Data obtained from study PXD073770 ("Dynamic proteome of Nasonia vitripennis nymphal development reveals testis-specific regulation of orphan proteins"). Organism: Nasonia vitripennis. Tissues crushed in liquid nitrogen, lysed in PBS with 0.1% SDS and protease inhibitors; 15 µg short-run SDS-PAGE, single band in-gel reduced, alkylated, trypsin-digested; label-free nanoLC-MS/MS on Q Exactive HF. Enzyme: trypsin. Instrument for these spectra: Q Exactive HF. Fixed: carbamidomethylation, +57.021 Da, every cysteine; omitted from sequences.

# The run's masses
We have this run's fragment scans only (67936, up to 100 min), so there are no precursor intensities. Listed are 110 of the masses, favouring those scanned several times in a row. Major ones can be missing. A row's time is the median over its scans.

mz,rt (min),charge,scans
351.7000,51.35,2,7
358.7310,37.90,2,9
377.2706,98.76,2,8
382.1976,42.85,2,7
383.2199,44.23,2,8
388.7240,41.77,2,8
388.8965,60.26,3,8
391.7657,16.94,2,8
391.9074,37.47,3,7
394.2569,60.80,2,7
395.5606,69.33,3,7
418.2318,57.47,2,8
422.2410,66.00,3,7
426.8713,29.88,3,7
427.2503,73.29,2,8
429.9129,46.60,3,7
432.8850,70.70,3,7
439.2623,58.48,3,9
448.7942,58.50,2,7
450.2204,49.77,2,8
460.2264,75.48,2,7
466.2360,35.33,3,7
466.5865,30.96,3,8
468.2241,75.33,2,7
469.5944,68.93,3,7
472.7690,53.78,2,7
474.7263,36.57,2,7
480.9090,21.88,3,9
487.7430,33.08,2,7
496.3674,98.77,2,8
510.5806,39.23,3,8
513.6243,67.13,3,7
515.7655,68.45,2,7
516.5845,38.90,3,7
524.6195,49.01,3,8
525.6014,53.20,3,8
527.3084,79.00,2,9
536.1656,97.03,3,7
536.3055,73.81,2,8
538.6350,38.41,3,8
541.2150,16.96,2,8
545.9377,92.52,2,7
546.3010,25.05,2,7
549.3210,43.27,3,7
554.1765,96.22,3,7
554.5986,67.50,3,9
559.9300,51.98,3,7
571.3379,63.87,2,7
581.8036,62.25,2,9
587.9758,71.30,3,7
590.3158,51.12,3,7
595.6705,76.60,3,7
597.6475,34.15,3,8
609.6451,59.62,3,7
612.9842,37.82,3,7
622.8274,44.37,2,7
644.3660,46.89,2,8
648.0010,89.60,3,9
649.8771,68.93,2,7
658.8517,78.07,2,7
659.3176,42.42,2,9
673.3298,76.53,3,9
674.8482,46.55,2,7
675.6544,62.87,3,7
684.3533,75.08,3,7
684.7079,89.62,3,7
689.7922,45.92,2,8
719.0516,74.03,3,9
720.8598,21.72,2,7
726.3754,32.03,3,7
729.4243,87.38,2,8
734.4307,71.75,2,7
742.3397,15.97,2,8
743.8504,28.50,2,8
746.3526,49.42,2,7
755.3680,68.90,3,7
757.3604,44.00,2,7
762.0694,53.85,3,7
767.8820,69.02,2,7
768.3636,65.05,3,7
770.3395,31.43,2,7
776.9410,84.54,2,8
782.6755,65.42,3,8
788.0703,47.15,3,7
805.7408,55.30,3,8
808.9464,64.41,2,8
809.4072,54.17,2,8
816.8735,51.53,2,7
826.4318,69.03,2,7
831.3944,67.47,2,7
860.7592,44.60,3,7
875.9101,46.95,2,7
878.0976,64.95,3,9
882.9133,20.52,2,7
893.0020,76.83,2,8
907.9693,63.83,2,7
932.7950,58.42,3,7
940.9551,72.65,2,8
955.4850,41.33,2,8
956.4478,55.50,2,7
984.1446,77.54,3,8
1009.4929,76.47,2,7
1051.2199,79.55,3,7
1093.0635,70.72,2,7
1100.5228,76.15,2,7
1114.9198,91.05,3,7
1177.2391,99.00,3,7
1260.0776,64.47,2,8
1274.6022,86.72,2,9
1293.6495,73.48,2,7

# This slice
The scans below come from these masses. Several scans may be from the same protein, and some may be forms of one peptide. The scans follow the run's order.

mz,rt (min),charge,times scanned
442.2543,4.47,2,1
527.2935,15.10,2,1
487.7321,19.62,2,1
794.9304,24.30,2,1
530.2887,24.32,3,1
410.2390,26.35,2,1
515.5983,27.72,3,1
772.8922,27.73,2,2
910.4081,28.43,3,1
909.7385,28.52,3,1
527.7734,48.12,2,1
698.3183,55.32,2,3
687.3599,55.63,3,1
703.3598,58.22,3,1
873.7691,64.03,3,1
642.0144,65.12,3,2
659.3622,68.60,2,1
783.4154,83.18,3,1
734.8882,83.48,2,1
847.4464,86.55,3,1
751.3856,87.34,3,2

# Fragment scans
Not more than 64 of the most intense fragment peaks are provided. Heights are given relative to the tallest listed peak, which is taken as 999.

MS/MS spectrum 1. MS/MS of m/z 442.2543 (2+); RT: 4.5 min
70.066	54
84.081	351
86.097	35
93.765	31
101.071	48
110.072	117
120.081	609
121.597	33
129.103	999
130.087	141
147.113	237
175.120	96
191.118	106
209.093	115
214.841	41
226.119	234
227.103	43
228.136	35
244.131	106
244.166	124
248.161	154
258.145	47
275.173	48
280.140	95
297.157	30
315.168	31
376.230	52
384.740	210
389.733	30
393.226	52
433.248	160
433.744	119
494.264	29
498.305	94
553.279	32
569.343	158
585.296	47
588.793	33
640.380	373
Interpreted peaks:
147.113: y1 +K
248.161: y2 +T
498.305: y4 +HL
569.343: y5 +A
640.380: y6 +A
384.740: y7^2 +K
244.131: b2 +DK
315.168: b3 +A
129.103: y1-18
130.087: y1-17
376.230: y7-17^2
226.119: b2-18
227.103: b2-17
297.157: b3-18
433.248: precursor-18^2
433.744: precursor-17^2
280.140: internal AAH
393.226: internal AAHL
84.081: immonium K-17
86.097: immonium L/I
110.072: immonium H
Peptide: DKAAHLTK
Reliability: 99%
From: Uncharacterized protein (A0A7M7QN16)

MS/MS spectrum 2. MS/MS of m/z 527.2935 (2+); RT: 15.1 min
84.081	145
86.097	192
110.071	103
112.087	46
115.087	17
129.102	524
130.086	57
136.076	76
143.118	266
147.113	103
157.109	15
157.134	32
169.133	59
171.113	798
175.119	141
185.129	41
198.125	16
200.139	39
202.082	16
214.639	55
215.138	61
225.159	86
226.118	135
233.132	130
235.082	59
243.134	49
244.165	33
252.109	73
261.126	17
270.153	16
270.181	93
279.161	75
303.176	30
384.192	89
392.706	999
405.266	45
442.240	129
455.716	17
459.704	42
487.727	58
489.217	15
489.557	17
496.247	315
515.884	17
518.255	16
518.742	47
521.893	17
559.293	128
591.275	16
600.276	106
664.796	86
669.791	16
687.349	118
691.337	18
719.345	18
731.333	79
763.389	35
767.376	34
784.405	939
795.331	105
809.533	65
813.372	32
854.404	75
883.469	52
Interpreted peaks:
175.119: y1 +R
303.176: y2 +Q
559.293: y4 +QQ
687.349: y5 +Q
784.405: y6 +P
392.706: y6^2
883.469: y7 +V
442.240: y7^2
171.113: b2 +AV
270.181: b3 +V
157.109: y1-18
767.376: y6-17
384.192: y6-17^2
143.118: a2
198.125: internal PQ-28
226.118: internal PQ
112.087: immonium R-17
Peptide: AVVPQQQQR
Reliability: 99%
From: GPI transamidase component PIG-S (A0A7M7QJT9)

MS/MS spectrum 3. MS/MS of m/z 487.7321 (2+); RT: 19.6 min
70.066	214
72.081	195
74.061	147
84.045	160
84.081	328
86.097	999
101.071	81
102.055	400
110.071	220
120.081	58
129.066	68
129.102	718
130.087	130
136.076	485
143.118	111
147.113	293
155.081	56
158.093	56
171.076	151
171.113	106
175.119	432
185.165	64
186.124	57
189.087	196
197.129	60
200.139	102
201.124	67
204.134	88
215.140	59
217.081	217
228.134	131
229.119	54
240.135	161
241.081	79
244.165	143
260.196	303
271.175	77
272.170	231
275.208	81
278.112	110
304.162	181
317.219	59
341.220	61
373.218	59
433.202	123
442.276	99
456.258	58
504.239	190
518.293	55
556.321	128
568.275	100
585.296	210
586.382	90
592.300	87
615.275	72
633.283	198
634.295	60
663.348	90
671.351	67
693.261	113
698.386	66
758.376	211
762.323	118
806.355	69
Interpreted peaks:
175.119: y1 +R
272.170: y2 +P
442.276: y4 +GL
556.321: y5 +N
671.351: y6 +D
758.376: y7 +S
217.081: b2 +TD
158.093: y1-17
74.061: a1
189.087: a2
70.066: immonium P
86.097: immonium L/I
Peptide: TDSDNGLPR
Reliability: 99%
From: Elongator complex protein 1 (A0A7M7QTJ8)
Probably co-isolated: KAQQELEEAEER/3 at m/z 487.24, with b2 200.139, y2 304.162, y3 433.202, b4 456.258, y4 504.239, b5 585.296, y5 633.283, b6 698.386, y6 762.323

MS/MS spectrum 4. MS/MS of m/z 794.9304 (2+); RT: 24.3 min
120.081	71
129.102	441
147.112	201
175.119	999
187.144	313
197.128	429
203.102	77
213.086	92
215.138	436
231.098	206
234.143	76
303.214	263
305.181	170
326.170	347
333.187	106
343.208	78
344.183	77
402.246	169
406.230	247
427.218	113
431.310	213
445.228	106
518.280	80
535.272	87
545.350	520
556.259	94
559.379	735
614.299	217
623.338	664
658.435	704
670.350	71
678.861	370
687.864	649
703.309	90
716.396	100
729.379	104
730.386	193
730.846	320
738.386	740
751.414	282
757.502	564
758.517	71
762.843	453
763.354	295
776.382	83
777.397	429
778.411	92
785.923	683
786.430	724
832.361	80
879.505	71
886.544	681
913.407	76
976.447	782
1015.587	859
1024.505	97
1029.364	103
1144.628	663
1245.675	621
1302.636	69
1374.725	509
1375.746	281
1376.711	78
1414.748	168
Interpreted peaks:
175.119: y1 +R
303.214: y2 +K
431.310: y3 +K
545.350: y4 +N
658.435: y5 +L
757.502: y6 +V
886.544: y7 +E
1015.587: y8 +E
1144.628: y9 +E
1245.675: y10 +T
623.338: y10^2
1374.725: y11 +E
687.864: y11^2
738.386: y12^2 +T
215.138: b2 +LT
344.183: b3 +E
445.228: b4 +T
703.309: b6 +EE
832.361: b7 +E
1414.748: b12
678.861: y11-18^2
729.379: y12-18^2
197.128: b2-18
326.170: b3-18
427.218: b4-18
556.259: b5-18
913.407: b8-18
187.144: a2
785.923: precursor-18^2
203.102: internal TE-28
213.086: internal TE-18
231.098: internal TE
786.430: precursor-18^2 M+1
Peptide: LTETEEEVLNKKR
Reliability: 99%
From: 40S ribosomal protein S8 (100117715, A0A7M7G4N5)

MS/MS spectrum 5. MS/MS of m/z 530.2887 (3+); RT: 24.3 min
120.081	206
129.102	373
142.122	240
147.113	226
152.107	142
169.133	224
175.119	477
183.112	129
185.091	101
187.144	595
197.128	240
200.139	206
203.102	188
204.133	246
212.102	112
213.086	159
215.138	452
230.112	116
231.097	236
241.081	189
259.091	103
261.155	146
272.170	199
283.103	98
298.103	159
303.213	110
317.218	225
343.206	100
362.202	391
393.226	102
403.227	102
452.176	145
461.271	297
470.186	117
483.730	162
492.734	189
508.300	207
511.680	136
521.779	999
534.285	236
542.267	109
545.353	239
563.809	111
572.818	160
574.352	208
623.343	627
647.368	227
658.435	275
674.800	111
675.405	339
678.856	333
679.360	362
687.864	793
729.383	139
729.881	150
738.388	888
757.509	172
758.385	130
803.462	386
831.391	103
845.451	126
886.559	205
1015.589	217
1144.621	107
The same neutral mass as scan 4, at another charge and at about the same time. Recurring here: scan 4's y4, y5, y6, y8, y9, y10^2, y11^2 and y12^2.
Interpreted peaks:
175.119: y1 +R
303.213: y2 +K
545.353: y4 +NK
658.435: y5 +L
757.509: y6 +V
1015.589: y8 +EE
508.300: y8^2
1144.621: y9 +E
572.818: y9^2
623.343: y10^2 +T
687.864: y11^2 +E
738.388: y12^2 +T
215.138: b2 +LT
563.809: y9-18^2
678.856: y11-18^2
729.383: y12-18^2
729.881: y12-17^2
197.128: b2-18
187.144: a2
203.102: internal TE-28
213.086: internal TE-18
231.097: internal TE
241.081: internal EE-18
259.091: internal EE
679.360: y11-18^2 M+1
Peptide: LTETEEEVLNKKR
Reliability: 99%
From: 40S ribosomal protein S8 (100117715, A0A7M7G4N5)

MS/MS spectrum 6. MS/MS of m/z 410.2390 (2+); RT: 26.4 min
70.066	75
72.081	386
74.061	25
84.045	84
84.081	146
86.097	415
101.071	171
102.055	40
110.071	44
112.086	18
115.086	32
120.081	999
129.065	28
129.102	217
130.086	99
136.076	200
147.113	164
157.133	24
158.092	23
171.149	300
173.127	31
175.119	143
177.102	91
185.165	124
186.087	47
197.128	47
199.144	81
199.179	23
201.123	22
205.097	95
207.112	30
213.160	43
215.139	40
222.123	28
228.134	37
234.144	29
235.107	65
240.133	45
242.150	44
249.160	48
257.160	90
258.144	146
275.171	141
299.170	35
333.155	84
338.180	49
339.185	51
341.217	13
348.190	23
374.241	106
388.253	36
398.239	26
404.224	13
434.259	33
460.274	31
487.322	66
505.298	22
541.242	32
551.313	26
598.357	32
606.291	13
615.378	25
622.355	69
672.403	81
Interpreted peaks:
147.113: y1 +K
275.171: y2 +Q
374.241: y3 +V
487.322: y4 +I
615.378: y5 +Q
672.403: y6 +G
205.097: b2 +FG
333.155: b3 +Q
129.102: y1-18
130.086: y1-17
257.160: y2-18
258.144: y2-17
598.357: y5-17
177.102: a2
158.092: internal GQ-28
185.165: internal IV-28
186.087: internal GQ
213.160: internal IV
228.134: internal VQ
242.150: internal QI
299.170: internal GQI
341.217: internal QIV
398.239: internal GQIV
72.081: immonium V
84.045: immonium Q-17
84.081: immonium K-17
86.097: immonium L/I
101.071: immonium Q
120.081: immonium F
Peptide: FGQIVQK
Reliability: 90%
Runners-up: FGQLVQK, probability 10%
Mass alone cannot separate the I and L versions.
From: RRM domain-containing protein (A0A7M7LNA2)

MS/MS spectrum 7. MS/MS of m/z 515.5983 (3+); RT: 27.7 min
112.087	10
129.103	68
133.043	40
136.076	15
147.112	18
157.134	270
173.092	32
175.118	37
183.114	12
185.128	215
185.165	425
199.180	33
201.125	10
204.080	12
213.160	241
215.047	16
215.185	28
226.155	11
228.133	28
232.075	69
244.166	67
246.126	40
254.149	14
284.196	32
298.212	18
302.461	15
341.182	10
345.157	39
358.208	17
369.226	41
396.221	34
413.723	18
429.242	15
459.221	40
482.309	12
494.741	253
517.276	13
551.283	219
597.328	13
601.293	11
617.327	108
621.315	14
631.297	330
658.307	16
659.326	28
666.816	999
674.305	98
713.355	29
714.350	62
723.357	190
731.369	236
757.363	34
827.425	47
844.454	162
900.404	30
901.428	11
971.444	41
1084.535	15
Interpreted peaks:
175.118: y1 +R
674.305: y6
459.221: y8^2 +SR
494.741: y9^2 +A
551.283: y10^2 +I
631.297: y11^2 +C
666.816: y12^2 +A
723.357: y13^2 +L
213.160: b2 +VL
284.196: b3 +A
900.404: y8-17
971.444: y9-17
1084.535: y10-17
658.307: y12-17^2
714.350: y13-18^2
185.165: a2
204.080: internal AC-28
232.075: internal AC
345.157: internal LAC
112.087: immonium R-17
133.043: immonium C(cam)
Peptide: VLACIASRPGQCGR
Reliability: 99%
From: 40S ribosomal protein S8 (100117715, A0A7M7G4N5)
Probably co-isolated: ALLNTSANPK/2 at m/z 514.79, with y1 147.112, b2 185.128, y2 244.166, b3 298.212, y3 358.208, y4 429.242, y6 617.327, y7 731.369, y8 844.454

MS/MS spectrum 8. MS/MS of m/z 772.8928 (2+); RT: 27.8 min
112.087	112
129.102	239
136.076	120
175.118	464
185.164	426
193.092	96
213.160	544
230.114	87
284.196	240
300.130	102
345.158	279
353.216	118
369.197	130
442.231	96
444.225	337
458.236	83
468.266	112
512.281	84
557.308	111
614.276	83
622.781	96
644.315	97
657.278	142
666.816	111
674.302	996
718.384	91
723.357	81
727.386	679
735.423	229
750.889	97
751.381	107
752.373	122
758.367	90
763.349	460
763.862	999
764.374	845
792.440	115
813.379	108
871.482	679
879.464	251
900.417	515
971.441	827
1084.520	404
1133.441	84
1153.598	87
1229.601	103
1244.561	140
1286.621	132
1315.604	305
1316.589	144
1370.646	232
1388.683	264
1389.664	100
The same neutral mass as scan 7, in a different charge state and at about the same time. The peaks in common include scan 7's b2, b3, y1, y6, y12^2 and y13^2.
Interpreted peaks:
175.118: y1 +R
674.302: y6
666.816: y12^2
723.357: y13^2 +L
213.160: b2 +VL
284.196: b3 +A
444.225: b4 +C
557.308: b5 +I
871.482: b8 +ASR
1153.598: b11 +PGQ
1370.646: b13 +CG
657.278: y6-17
813.379: y7-17
900.417: y8-17
971.441: y9-17
1084.520: y10-17
1244.561: y11-17
622.781: y11-17^2
1315.604: y12-17
185.164: a2
764.374: precursor-17^2
345.158: internal LAC
112.087: immonium R-17
Peptide: VLACIASRPGQCGR
Reliability: 99%
From: 40S ribosomal protein S8 (100117715, A0A7M7G4N5)

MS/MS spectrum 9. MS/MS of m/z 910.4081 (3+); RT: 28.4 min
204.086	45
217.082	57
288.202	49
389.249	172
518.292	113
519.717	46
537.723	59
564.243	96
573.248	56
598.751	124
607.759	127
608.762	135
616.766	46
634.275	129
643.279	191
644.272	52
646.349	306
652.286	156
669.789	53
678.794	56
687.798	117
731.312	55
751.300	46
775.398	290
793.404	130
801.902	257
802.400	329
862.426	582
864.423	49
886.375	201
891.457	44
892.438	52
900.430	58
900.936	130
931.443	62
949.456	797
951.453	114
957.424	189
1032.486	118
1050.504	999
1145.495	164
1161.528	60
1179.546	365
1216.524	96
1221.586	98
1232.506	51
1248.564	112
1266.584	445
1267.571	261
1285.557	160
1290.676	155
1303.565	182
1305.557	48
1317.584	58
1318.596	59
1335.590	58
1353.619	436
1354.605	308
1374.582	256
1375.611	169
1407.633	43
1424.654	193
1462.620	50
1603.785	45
Interpreted peaks:
288.202: y2 +LR
389.249: y3 +T
518.292: y4 +E
646.349: y5 +Q
775.398: y6 +E
862.426: y7 +S
949.456: y8 +S
1050.504: y9 +T
1179.546: y10 +E
1266.584: y11 +S
1353.619: y12 +S
1424.654: y13 +A
886.375: b9
957.424: b10 +A
1145.495: b12 +ST
573.248: b12^2
1232.506: b13 +S
616.766: b13^2
1303.565: b14 +A
652.286: b14^2
1374.582: b15 +A
687.798: b15^2
731.312: b16^2 +S
931.443: y8-18
1032.486: y9-18
1161.528: y10-18
1248.564: y11-18
1335.590: y12-18
1407.633: y13-17
564.243: b12-18^2
607.759: b13-18^2
1285.557: b14-18
643.279: b14-18^2
678.794: b15-18^2
217.082: internal SE
Peptide: ASPSTSSHMASTSAASSETSSEQETLR selected as M+2
Reliability: 99%
From: RING-type E3 ubiquitin transferase (A0A7M7HAL8)

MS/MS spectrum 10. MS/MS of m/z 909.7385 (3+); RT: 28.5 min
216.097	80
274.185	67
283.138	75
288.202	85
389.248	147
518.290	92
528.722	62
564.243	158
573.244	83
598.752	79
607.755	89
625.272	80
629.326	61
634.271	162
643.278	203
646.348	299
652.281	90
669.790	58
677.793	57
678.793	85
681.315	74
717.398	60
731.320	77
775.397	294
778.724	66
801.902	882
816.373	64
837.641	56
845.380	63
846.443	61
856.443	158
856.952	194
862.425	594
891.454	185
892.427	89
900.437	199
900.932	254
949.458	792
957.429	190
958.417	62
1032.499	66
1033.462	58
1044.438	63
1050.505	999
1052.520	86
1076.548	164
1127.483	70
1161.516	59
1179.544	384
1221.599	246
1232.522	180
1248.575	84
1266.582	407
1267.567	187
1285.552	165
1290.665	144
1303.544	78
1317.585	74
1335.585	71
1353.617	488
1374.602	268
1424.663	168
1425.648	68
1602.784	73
Interpreted peaks:
288.202: y2 +LR
389.248: y3 +T
518.290: y4 +E
646.348: y5 +Q
775.397: y6 +E
862.425: y7 +S
949.458: y8 +S
1050.505: y9 +T
1179.544: y10 +E
1266.582: y11 +S
1353.617: y12 +S
1424.663: y13 +A
1044.438: b11
573.244: b12^2 +T
1232.522: b13 +S
1303.544: b14 +A
652.281: b14^2
1374.602: b15 +A
731.320: b16^2 +S
629.326: y5-17
1032.499: y9-18
1033.462: y9-17
1161.516: y10-18
1248.575: y11-18
625.272: y11-17^2
1335.585: y12-18
1127.483: b12-18
564.243: b12-18^2
607.755: b13-18^2
1285.552: b14-18
643.278: b14-18^2
678.793: b15-18^2
Peptide: ASPSTSSHMASTSAASSETSSEQETLR
Reliability: 99%
From: RING-type E3 ubiquitin transferase (A0A7M7HAL8)

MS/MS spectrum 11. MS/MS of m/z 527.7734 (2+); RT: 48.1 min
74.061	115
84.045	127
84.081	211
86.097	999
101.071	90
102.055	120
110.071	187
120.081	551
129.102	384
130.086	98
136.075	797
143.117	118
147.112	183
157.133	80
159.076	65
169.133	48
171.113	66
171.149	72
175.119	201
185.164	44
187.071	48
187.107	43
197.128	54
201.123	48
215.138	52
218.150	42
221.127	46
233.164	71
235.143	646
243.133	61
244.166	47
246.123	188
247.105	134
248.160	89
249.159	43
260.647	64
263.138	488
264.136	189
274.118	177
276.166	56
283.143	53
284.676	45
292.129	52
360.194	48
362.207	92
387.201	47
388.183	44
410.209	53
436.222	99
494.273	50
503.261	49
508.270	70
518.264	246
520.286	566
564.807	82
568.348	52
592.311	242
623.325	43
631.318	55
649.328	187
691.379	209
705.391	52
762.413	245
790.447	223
Interpreted peaks:
175.119: y1 +R
276.166: y2 +T
520.286: y4 +PF
260.647: y4^2
649.328: y5 +E
762.413: y6 +I
292.129: b2 +QY
503.261: y4-17
274.118: b2-18
387.201: b3-18
388.183: b3-17
101.071: a1
264.136: a2
518.264: precursor-18^2
215.138: internal IE-28
243.133: internal IE
74.061: immonium T
84.045: immonium E-18
86.097: immonium L/I
102.055: immonium E
120.081: immonium F
136.075: immonium Y
Peptide: QYIEPFTR selected as M+1
Reliability: 99%
From: GPI transamidase component PIG-S (A0A7M7QJT9)

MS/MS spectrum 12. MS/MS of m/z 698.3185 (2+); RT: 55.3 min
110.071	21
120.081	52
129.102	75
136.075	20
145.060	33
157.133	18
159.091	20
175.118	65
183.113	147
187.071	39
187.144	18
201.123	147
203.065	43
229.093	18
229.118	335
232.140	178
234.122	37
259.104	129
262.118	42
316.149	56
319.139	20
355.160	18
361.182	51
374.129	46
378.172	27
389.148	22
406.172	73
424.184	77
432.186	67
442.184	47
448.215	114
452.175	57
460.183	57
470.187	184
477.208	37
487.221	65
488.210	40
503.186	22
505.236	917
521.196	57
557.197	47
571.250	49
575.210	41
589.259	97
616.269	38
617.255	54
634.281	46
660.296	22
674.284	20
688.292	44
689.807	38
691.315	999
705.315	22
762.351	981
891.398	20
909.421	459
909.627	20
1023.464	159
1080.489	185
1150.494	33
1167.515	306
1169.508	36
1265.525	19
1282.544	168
Interpreted peaks:
175.118: y1 +R
232.140: y2 +G
361.182: y3 +E
448.215: y4 +S
505.236: y5 +G
691.315: y6 +W
762.351: y7 +A
909.421: y8 +F
1023.464: y9 +N
1080.489: y10 +G
1167.515: y11 +S
1282.544: y12 +D
229.118: b2 +LD
316.149: b3 +S
634.281: b6 +GNF
705.315: b7 +A
891.398: b8 +W
488.210: y5-17
674.284: y6-17
1150.494: y11-17
1265.525: y12-17
355.160: b4-18
470.187: b5-17
616.269: b6-18
617.255: b6-17
688.292: b7-17
201.123: a2
689.807: precursor-17^2
145.060: internal SG
187.071: internal EG
203.065: internal DS
234.122: internal NF-28
259.104: internal SGN
262.118: internal NF
319.139: internal GNF
374.129: internal DSGN
406.172: internal SGNF
460.183: internal WGSE
120.081: immonium F
159.091: immonium W
Peptide: LDSGNFAWGSEGR
Reliability: 99%
From: 40S ribosomal protein S8 (100117715, A0A7M7G4N5)

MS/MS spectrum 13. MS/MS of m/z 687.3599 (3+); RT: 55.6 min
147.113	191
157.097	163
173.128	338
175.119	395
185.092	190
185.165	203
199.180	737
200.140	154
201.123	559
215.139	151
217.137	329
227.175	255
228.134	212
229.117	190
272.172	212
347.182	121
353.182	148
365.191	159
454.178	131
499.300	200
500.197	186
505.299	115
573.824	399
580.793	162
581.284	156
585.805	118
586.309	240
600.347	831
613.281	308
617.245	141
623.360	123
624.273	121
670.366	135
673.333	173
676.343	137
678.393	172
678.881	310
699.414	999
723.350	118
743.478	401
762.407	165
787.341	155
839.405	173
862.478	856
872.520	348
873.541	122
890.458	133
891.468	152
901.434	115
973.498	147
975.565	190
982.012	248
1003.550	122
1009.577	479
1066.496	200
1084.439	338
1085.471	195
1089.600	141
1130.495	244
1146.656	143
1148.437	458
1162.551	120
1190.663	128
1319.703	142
Interpreted peaks:
175.119: y1 +R
272.172: y2 +P
499.300: y4 +NL
600.347: y5 +T
699.414: y6 +V
862.478: y7 +Y
975.565: y8 +L
1089.600: y9 +N
1190.663: y10 +T
1319.703: y11 +E
982.012: y17^2
185.092: b2 +PS
500.197: b5 +GEE
613.281: b6 +I
973.498: y17-17^2
157.097: a2
Peptide: PSGEEIKETNLYVTNLPR
Reliability: 99%
From: RRM domain-containing protein (A0A7M7LNA2)

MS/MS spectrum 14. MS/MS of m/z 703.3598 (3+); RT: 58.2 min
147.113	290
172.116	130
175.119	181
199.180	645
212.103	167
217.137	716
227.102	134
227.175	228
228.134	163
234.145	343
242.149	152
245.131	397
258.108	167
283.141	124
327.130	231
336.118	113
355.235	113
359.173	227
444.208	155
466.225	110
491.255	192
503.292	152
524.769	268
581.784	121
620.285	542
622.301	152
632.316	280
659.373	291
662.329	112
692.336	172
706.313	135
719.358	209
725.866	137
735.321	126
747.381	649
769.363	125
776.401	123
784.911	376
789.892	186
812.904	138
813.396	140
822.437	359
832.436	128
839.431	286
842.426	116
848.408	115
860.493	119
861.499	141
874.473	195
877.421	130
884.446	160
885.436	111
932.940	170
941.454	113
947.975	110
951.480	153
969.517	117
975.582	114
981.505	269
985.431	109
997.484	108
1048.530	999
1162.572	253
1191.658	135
Interpreted peaks:
147.113: y1 +K
234.145: y2 +S
620.285: y6
719.358: y7 +V
832.436: y8 +I
747.381: y14^2
812.904: y15^2 +M
877.421: y16^2 +E
941.454: y17^2 +Q
227.175: b2 +II
355.235: b3 +Q
951.480: y9-18
932.940: y17-17^2
784.911: b14-17^2
199.180: a2
283.141: internal PGQ
662.329: internal PGQIEH
Peptide: IIQEMPGQIEHIVPSSDSK
Reliability: 99%
From: Elongator complex protein 1 (A0A7M7QTJ8)

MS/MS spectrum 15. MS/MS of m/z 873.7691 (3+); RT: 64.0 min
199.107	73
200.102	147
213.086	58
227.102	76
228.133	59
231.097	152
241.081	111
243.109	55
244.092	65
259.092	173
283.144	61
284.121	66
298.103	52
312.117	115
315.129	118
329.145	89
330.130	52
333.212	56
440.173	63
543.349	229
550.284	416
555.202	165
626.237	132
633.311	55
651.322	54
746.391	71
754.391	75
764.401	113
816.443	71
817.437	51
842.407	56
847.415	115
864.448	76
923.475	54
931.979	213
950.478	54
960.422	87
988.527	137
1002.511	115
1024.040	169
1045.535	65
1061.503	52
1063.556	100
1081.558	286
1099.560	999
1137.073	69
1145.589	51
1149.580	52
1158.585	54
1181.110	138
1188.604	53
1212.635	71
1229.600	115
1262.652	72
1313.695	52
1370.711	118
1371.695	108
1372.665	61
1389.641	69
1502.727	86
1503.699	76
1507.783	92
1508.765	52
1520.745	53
Interpreted peaks:
333.212: y3 +SVK
543.349: y5 +PL
816.443: y8 +GSE
1002.511: y10 +EG
1099.560: y11 +P
550.284: y11^2
1212.635: y12 +I
1313.695: y13 +T
1370.711: y14 +G
1507.783: y15 +H
754.391: y15^2
931.979: y18^2 +NQL
988.527: y19^2 +I
1024.040: y20^2 +A
1081.558: y21^2 +D
1145.589: y22^2 +Q
1181.110: y23^2 +A
259.092: b2 +EE
330.130: b3 +A
1520.745: b14
923.475: y18-17^2
1137.073: y22-17^2
241.081: b2-18
312.117: b3-18
440.173: b4-18
555.202: b5-18
626.237: b6-18
1389.641: b13-18
1502.727: b14-18
1503.699: b14-17
231.097: a2
199.107: internal PE-28
200.102: internal AQ
227.102: internal PE
228.133: internal IN
243.109: internal NQ
244.092: internal QD
284.121: internal PEG
315.129: internal AQD
329.145: internal EAQ
Peptide: EEAQDAINQLHGTIPEGGSEPLSVK
Reliability: 99%
From: RRM domain-containing protein (A0A7M7LNA2)

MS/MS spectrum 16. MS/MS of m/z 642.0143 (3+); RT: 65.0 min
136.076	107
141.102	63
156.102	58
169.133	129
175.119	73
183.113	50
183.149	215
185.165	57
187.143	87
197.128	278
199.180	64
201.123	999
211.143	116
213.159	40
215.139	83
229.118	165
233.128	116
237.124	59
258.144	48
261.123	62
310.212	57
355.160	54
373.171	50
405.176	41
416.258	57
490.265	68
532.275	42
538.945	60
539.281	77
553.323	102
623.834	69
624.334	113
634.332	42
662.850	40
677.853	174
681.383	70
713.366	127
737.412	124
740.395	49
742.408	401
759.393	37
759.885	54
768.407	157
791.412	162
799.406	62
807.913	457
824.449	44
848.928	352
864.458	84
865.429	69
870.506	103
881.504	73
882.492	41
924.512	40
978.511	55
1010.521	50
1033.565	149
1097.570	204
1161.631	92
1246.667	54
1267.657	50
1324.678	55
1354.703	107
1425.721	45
Interpreted peaks:
175.119: y1 +R
416.258: y3 +QL
553.323: y4 +H
681.383: y5 +Q
768.407: y6 +S
881.504: y7 +L
1010.521: y8 +E
1097.570: y9 +S
1267.657: y11 +GI
634.332: y11^2
1354.703: y12 +S
677.853: y12^2
759.393: y13^2 +Y
807.913: y14^2 +P
538.945: y14^3
864.458: y15^2 +L
197.128: b2 +VP
310.212: b3 +L
799.406: y14-17^2
169.133: a2
258.144: internal SGI
405.176: internal PYSG
136.076: immonium Y
539.281: y14^3 M+1
Peptide: VPLPYSGISELSQHQLR
Reliability: 99%
From: GPI transamidase component PIG-S (A0A7M7QJT9)
Probably co-isolated: DIDGVTYQYKPIRDEL/3 at m/z 642.33, with b2 229.118, y4 532.275, y6 742.408, y7 870.506, y8 1033.565, y9 1161.631

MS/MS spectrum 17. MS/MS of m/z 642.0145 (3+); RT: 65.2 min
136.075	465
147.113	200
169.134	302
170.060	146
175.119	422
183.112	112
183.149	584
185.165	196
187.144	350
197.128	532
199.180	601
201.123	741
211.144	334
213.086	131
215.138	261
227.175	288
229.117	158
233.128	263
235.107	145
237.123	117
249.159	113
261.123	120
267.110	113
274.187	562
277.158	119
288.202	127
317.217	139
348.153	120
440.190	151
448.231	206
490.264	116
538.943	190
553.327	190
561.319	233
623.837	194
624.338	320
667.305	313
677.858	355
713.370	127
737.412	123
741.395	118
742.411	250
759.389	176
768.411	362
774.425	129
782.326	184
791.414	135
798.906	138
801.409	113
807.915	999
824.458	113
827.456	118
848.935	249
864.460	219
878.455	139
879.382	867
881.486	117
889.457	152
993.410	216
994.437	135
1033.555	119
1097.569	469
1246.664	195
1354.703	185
Same precursor as scan 16 and at about the same time. The peaks in common include scan 16's y6, y9, y12, y12^2, y13^2, y14^2, y14^3 and y15^2.
Interpreted peaks:
175.119: y1 +R
288.202: y2 +L
768.411: y6
1097.569: y9 +SEL
1354.703: y12 +SGI
677.858: y12^2
759.389: y13^2 +Y
807.915: y14^2 +P
538.943: y14^3
864.460: y15^2 +L
197.128: b2 +VP
798.906: y14-18^2
169.134: a2
348.153: internal PYS
136.075: immonium Y
Peptide: VPLPYSGISELSQHQLR
Reliability: 99%
From: GPI transamidase component PIG-S (A0A7M7QJT9)

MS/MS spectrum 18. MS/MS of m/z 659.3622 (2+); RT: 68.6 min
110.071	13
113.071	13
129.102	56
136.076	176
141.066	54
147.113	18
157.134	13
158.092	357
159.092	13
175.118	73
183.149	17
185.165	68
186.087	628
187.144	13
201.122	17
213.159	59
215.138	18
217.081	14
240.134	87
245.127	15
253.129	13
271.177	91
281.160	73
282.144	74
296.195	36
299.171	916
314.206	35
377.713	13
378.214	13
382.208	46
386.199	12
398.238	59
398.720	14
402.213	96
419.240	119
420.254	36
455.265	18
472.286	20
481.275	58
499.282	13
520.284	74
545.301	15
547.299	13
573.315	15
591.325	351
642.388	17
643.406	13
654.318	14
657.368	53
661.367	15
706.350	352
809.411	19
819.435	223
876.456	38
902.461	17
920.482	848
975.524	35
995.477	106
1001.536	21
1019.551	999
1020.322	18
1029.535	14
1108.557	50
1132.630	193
Interpreted peaks:
175.118: y1 +R
419.240: y3 +PF
520.284: y4 +T
591.325: y5 +A
706.350: y6 +D
819.435: y7 +I
920.482: y8 +T
1019.551: y9 +V
1132.630: y10 +I
186.087: b2 +NA
299.171: b3 +I
398.238: b4 +V
499.282: b5 +T
402.213: y3-17
573.315: y5-18
1001.536: y9-18
281.160: b3-18
282.144: b3-17
481.275: b5-18
158.092: a2
271.177: a3
185.165: internal IV-28
187.144: internal TI-28
201.122: internal VT
213.159: internal IV
215.138: internal TI
245.127: internal PF
296.195: internal IVT-18
314.206: internal IVT
Peptide: NAIVTIDATPFR
Reliability: 99%
From: 40S ribosomal protein S8 (100117715, A0A7M7G4N5)
Probably co-isolated: LGKPFNPLLGETYELQR/3 at m/z 659.03, with y4 545.301, b6 657.368, y6 809.411, y8 995.477, y9 1108.557

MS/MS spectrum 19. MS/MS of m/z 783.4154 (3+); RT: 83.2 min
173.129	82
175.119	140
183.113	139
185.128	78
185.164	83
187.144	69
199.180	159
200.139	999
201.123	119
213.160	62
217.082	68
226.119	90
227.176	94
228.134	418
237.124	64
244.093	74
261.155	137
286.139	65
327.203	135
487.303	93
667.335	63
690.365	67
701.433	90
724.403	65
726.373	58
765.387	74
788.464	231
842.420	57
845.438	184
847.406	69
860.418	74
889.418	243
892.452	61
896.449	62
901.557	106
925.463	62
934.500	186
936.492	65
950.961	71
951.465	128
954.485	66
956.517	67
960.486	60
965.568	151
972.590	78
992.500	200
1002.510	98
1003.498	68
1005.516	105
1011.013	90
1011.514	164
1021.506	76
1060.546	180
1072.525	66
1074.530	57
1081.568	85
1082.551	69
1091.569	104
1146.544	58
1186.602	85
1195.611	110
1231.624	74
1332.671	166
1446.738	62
Interpreted peaks:
261.155: y2 +NK
934.500: y8
1081.568: y9 +F
1195.611: y10 +N
1332.671: y11 +H
960.486: y16^2
1011.013: y17^2 +T
1060.546: y18^2 +V
228.134: b2 +NI
327.203: b3 +V
200.139: a2
1011.514: y17^2 M+1
Peptide: NIVTMETLIHNFPSLNYVNK selected as M+1
Reliability: 90%
From: Uncharacterized protein (A0A7M7QN16)

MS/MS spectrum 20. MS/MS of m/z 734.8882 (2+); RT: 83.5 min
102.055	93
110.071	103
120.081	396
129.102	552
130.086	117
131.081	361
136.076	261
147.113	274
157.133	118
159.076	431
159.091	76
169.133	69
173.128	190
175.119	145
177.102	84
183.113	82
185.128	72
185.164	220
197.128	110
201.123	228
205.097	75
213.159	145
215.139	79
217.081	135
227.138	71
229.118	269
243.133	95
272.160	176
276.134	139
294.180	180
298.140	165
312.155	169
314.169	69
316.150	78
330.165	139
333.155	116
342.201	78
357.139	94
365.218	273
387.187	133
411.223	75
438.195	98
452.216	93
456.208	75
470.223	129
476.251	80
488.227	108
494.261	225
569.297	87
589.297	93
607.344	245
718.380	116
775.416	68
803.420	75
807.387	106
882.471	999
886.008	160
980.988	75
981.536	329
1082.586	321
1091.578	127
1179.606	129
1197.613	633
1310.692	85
Interpreted peaks:
147.113: y1 +K
294.180: y2 +F
365.218: y3 +A
494.261: y4 +E
607.344: y5 +L
882.471: y7 +FQ
981.536: y8 +V
1082.586: y9 +T
1197.613: y10 +D
1310.692: y11 +I
159.076: b2 +SA
272.160: b3 +I
387.187: b4 +D
129.102: y1-18
130.086: y1-17
476.251: y4-18
718.380: y6-17
1179.606: y10-18
470.223: b5-18
569.297: b6-18
131.081: a2
157.133: internal AI-28
173.128: internal TV-28
183.113: internal TV-18
185.128: internal AI
201.123: internal TV
215.139: internal LE-28
217.081: internal DT
229.118: internal ID
243.133: internal LE
276.134: internal FQ
298.140: internal DTV-18
312.155: internal IDT-18
314.169: internal LEA
316.150: internal DTV
330.165: internal IDT
102.055: immonium E
120.081: immonium F
Peptide: SAIDTVFQLEAFK
Reliability: 99%
From: Uncharacterized protein (A0A7M7QN16)

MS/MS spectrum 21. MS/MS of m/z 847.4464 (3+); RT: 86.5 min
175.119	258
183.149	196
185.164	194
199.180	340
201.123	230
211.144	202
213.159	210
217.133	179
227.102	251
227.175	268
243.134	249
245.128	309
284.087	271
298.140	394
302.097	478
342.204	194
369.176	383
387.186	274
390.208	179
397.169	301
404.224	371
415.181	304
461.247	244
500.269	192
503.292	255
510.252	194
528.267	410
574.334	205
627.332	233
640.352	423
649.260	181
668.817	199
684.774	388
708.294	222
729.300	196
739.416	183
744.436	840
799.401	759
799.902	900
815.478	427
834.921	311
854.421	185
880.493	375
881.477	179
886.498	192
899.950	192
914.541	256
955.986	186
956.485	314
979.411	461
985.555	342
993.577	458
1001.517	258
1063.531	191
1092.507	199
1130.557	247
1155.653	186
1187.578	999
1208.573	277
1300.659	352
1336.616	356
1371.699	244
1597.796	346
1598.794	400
Interpreted peaks:
175.119: y1 +R
404.224: y4 +TAG
503.292: y5 +V
640.352: y6 +H
739.416: y7 +V
886.498: y8 +F
1001.517: y9 +D
1130.557: y10 +E
1187.578: y11 +G
1300.659: y12 +L
1371.699: y13 +A
1597.796: y15 +PE
799.401: y15^2
834.921: y16^2 +A
955.986: y18^2 +LE
302.097: b3 +EGD
415.181: b4 +I
528.267: b5 +L
627.332: b6 +V
284.087: b3-18
397.169: b4-18
510.252: b5-18
387.186: a4
500.269: a5
298.140: internal EAP
342.204: internal DIL
369.176: internal APEA
799.902: y15^2 M+1
956.485: y18^2 M+1
1598.794: y15 M+1
Peptide: EGDILVLEAPEALGEDFVHVTAGR selected as M+3
Reliability: 90%
From: GPI transamidase component PIG-S (A0A7M7QJT9)

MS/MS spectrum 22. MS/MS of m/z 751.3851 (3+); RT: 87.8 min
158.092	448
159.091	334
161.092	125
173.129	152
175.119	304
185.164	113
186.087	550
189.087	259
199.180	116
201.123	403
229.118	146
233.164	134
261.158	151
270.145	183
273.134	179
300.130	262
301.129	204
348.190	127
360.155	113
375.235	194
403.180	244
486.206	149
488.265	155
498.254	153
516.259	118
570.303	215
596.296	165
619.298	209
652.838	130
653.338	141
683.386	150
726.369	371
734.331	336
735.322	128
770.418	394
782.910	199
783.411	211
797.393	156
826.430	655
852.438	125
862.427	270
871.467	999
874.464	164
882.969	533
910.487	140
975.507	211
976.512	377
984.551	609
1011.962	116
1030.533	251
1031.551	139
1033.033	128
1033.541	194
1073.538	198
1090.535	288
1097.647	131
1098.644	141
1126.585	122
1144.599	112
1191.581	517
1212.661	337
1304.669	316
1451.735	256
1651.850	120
Interpreted peaks:
175.119: y1 +R
375.235: y3 +VT
619.298: y5 +ED
734.331: y6 +D
862.427: y7 +K
975.507: y8 +L
1090.535: y9 +D
1191.581: y10 +T
596.296: y10^2
1304.669: y11 +L
652.838: y11^2
1451.735: y12 +F
726.369: y12^2
782.910: y13^2 +L
1651.850: y14 +S
826.430: y14^2
882.969: y15^2 +L
1033.033: y17^2 +NW
186.087: b2 +NA
300.130: b3 +N
486.206: b4 +W
874.464: y15-17^2
158.092: a2
173.129: internal LS-28
201.123: internal LS
229.118: internal DL
233.164: internal LF-28
261.158: internal LF
273.134: internal NW-28
301.129: internal NW
348.190: internal SLF
159.091: immonium W
653.338: y11^2 M+1
783.411: y13^2 M+1
976.512: y8 M+1
1033.541: y17^2 M+1
Peptide: NANWLSLFLTDLKDEDVTR selected as M+2
Reliability: 99%
From: Elongator complex protein 1 (A0A7M7QTJ8)

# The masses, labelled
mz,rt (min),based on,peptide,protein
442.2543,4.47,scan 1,DKAAHLTK,Uncharacterized protein (A0A7M7QN16)
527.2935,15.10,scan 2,AVVPQQQQR,GPI transamidase component PIG-S (A0A7M7QJT9)
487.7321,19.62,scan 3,TDSDNGLPR,Elongator complex protein 1 (A0A7M7QTJ8)
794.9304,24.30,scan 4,LTETEEEVLNKKR,40S ribosomal protein S8 (A0A7M7G4N5)
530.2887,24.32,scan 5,LTETEEEVLNKKR,40S ribosomal protein S8 (A0A7M7G4N5)
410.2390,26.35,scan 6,FGQIVQK,RRM domain-containing protein (A0A7M7LNA2)
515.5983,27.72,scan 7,VLACIASRPGQCGR,40S ribosomal protein S8 (A0A7M7G4N5)
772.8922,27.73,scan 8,VLACIASRPGQCGR,40S ribosomal protein S8 (A0A7M7G4N5)
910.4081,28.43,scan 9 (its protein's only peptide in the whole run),ASPSTSSHMASTSAASSETSSEQETLR selected as M+2,RING-type E3 ubiquitin transferase (A0A7M7HAL8) (rests on one peptide)
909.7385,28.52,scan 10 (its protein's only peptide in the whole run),ASPSTSSHMASTSAASSETSSEQETLR,RING-type E3 ubiquitin transferase (A0A7M7HAL8) (rests on one peptide)
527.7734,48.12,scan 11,QYIEPFTR selected as M+1,GPI transamidase component PIG-S (A0A7M7QJT9)
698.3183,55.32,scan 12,LDSGNFAWGSEGR,40S ribosomal protein S8 (A0A7M7G4N5)
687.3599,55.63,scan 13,PSGEEIKETNLYVTNLPR,RRM domain-containing protein (A0A7M7LNA2)
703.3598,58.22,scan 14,IIQEMPGQIEHIVPSSDSK,Elongator complex protein 1 (A0A7M7QTJ8)
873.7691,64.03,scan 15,EEAQDAINQLHGTIPEGGSEPLSVK,RRM domain-containing protein (A0A7M7LNA2)
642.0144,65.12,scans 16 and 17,VPLPYSGISELSQHQLR,GPI transamidase component PIG-S (A0A7M7QJT9)
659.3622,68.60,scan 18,NAIVTIDATPFR,40S ribosomal protein S8 (A0A7M7G4N5)
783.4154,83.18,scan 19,NIVTMETLIHNFPSLNYVNK selected as M+1,Uncharacterized protein (A0A7M7QN16)
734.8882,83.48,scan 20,SAIDTVFQLEAFK,Uncharacterized protein (A0A7M7QN16)
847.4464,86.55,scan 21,EGDILVLEAPEALGEDFVHVTAGR selected as M+3,GPI transamidase component PIG-S (A0A7M7QJT9)
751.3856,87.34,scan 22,NANWLSLFLTDLKDEDVTR selected as M+2,Elongator complex protein 1 (A0A7M7QTJ8)

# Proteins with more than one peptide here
- Scans 1, 19 and 20: 3 peptides of Uncharacterized protein (A0A7M7QN16). These scans cover residues 123-130, 178-197 and 424-436 of its 436 residues.
- Scans 2, 11, 16, 17 and 21: 4 peptides of GPI transamidase component PIG-S (A0A7M7QJT9). These scans cover residues 99-115, 184-207, 289-296 and 413-421 of its 593 residues.
- Scans 3, 14 and 22: 3 peptides of Elongator complex protein 1 (A0A7M7QTJ8). These scans cover residues 192-200, 528-546 and 760-778 of its 1321 residues.
- Scans 4, 5, 7, 8, 12 and 18: 4 peptides of 40S ribosomal protein S8 (100117715, A0A7M7G4N5). These scans cover residues 60-72, 99-110, 129-141 and 171-184 of its 208 residues.
- Scans 6, 13 and 15: 3 peptides of RRM domain-containing protein (A0A7M7LNA2). These scans cover residues 177-194, 208-214 and 237-261 of its 393 residues.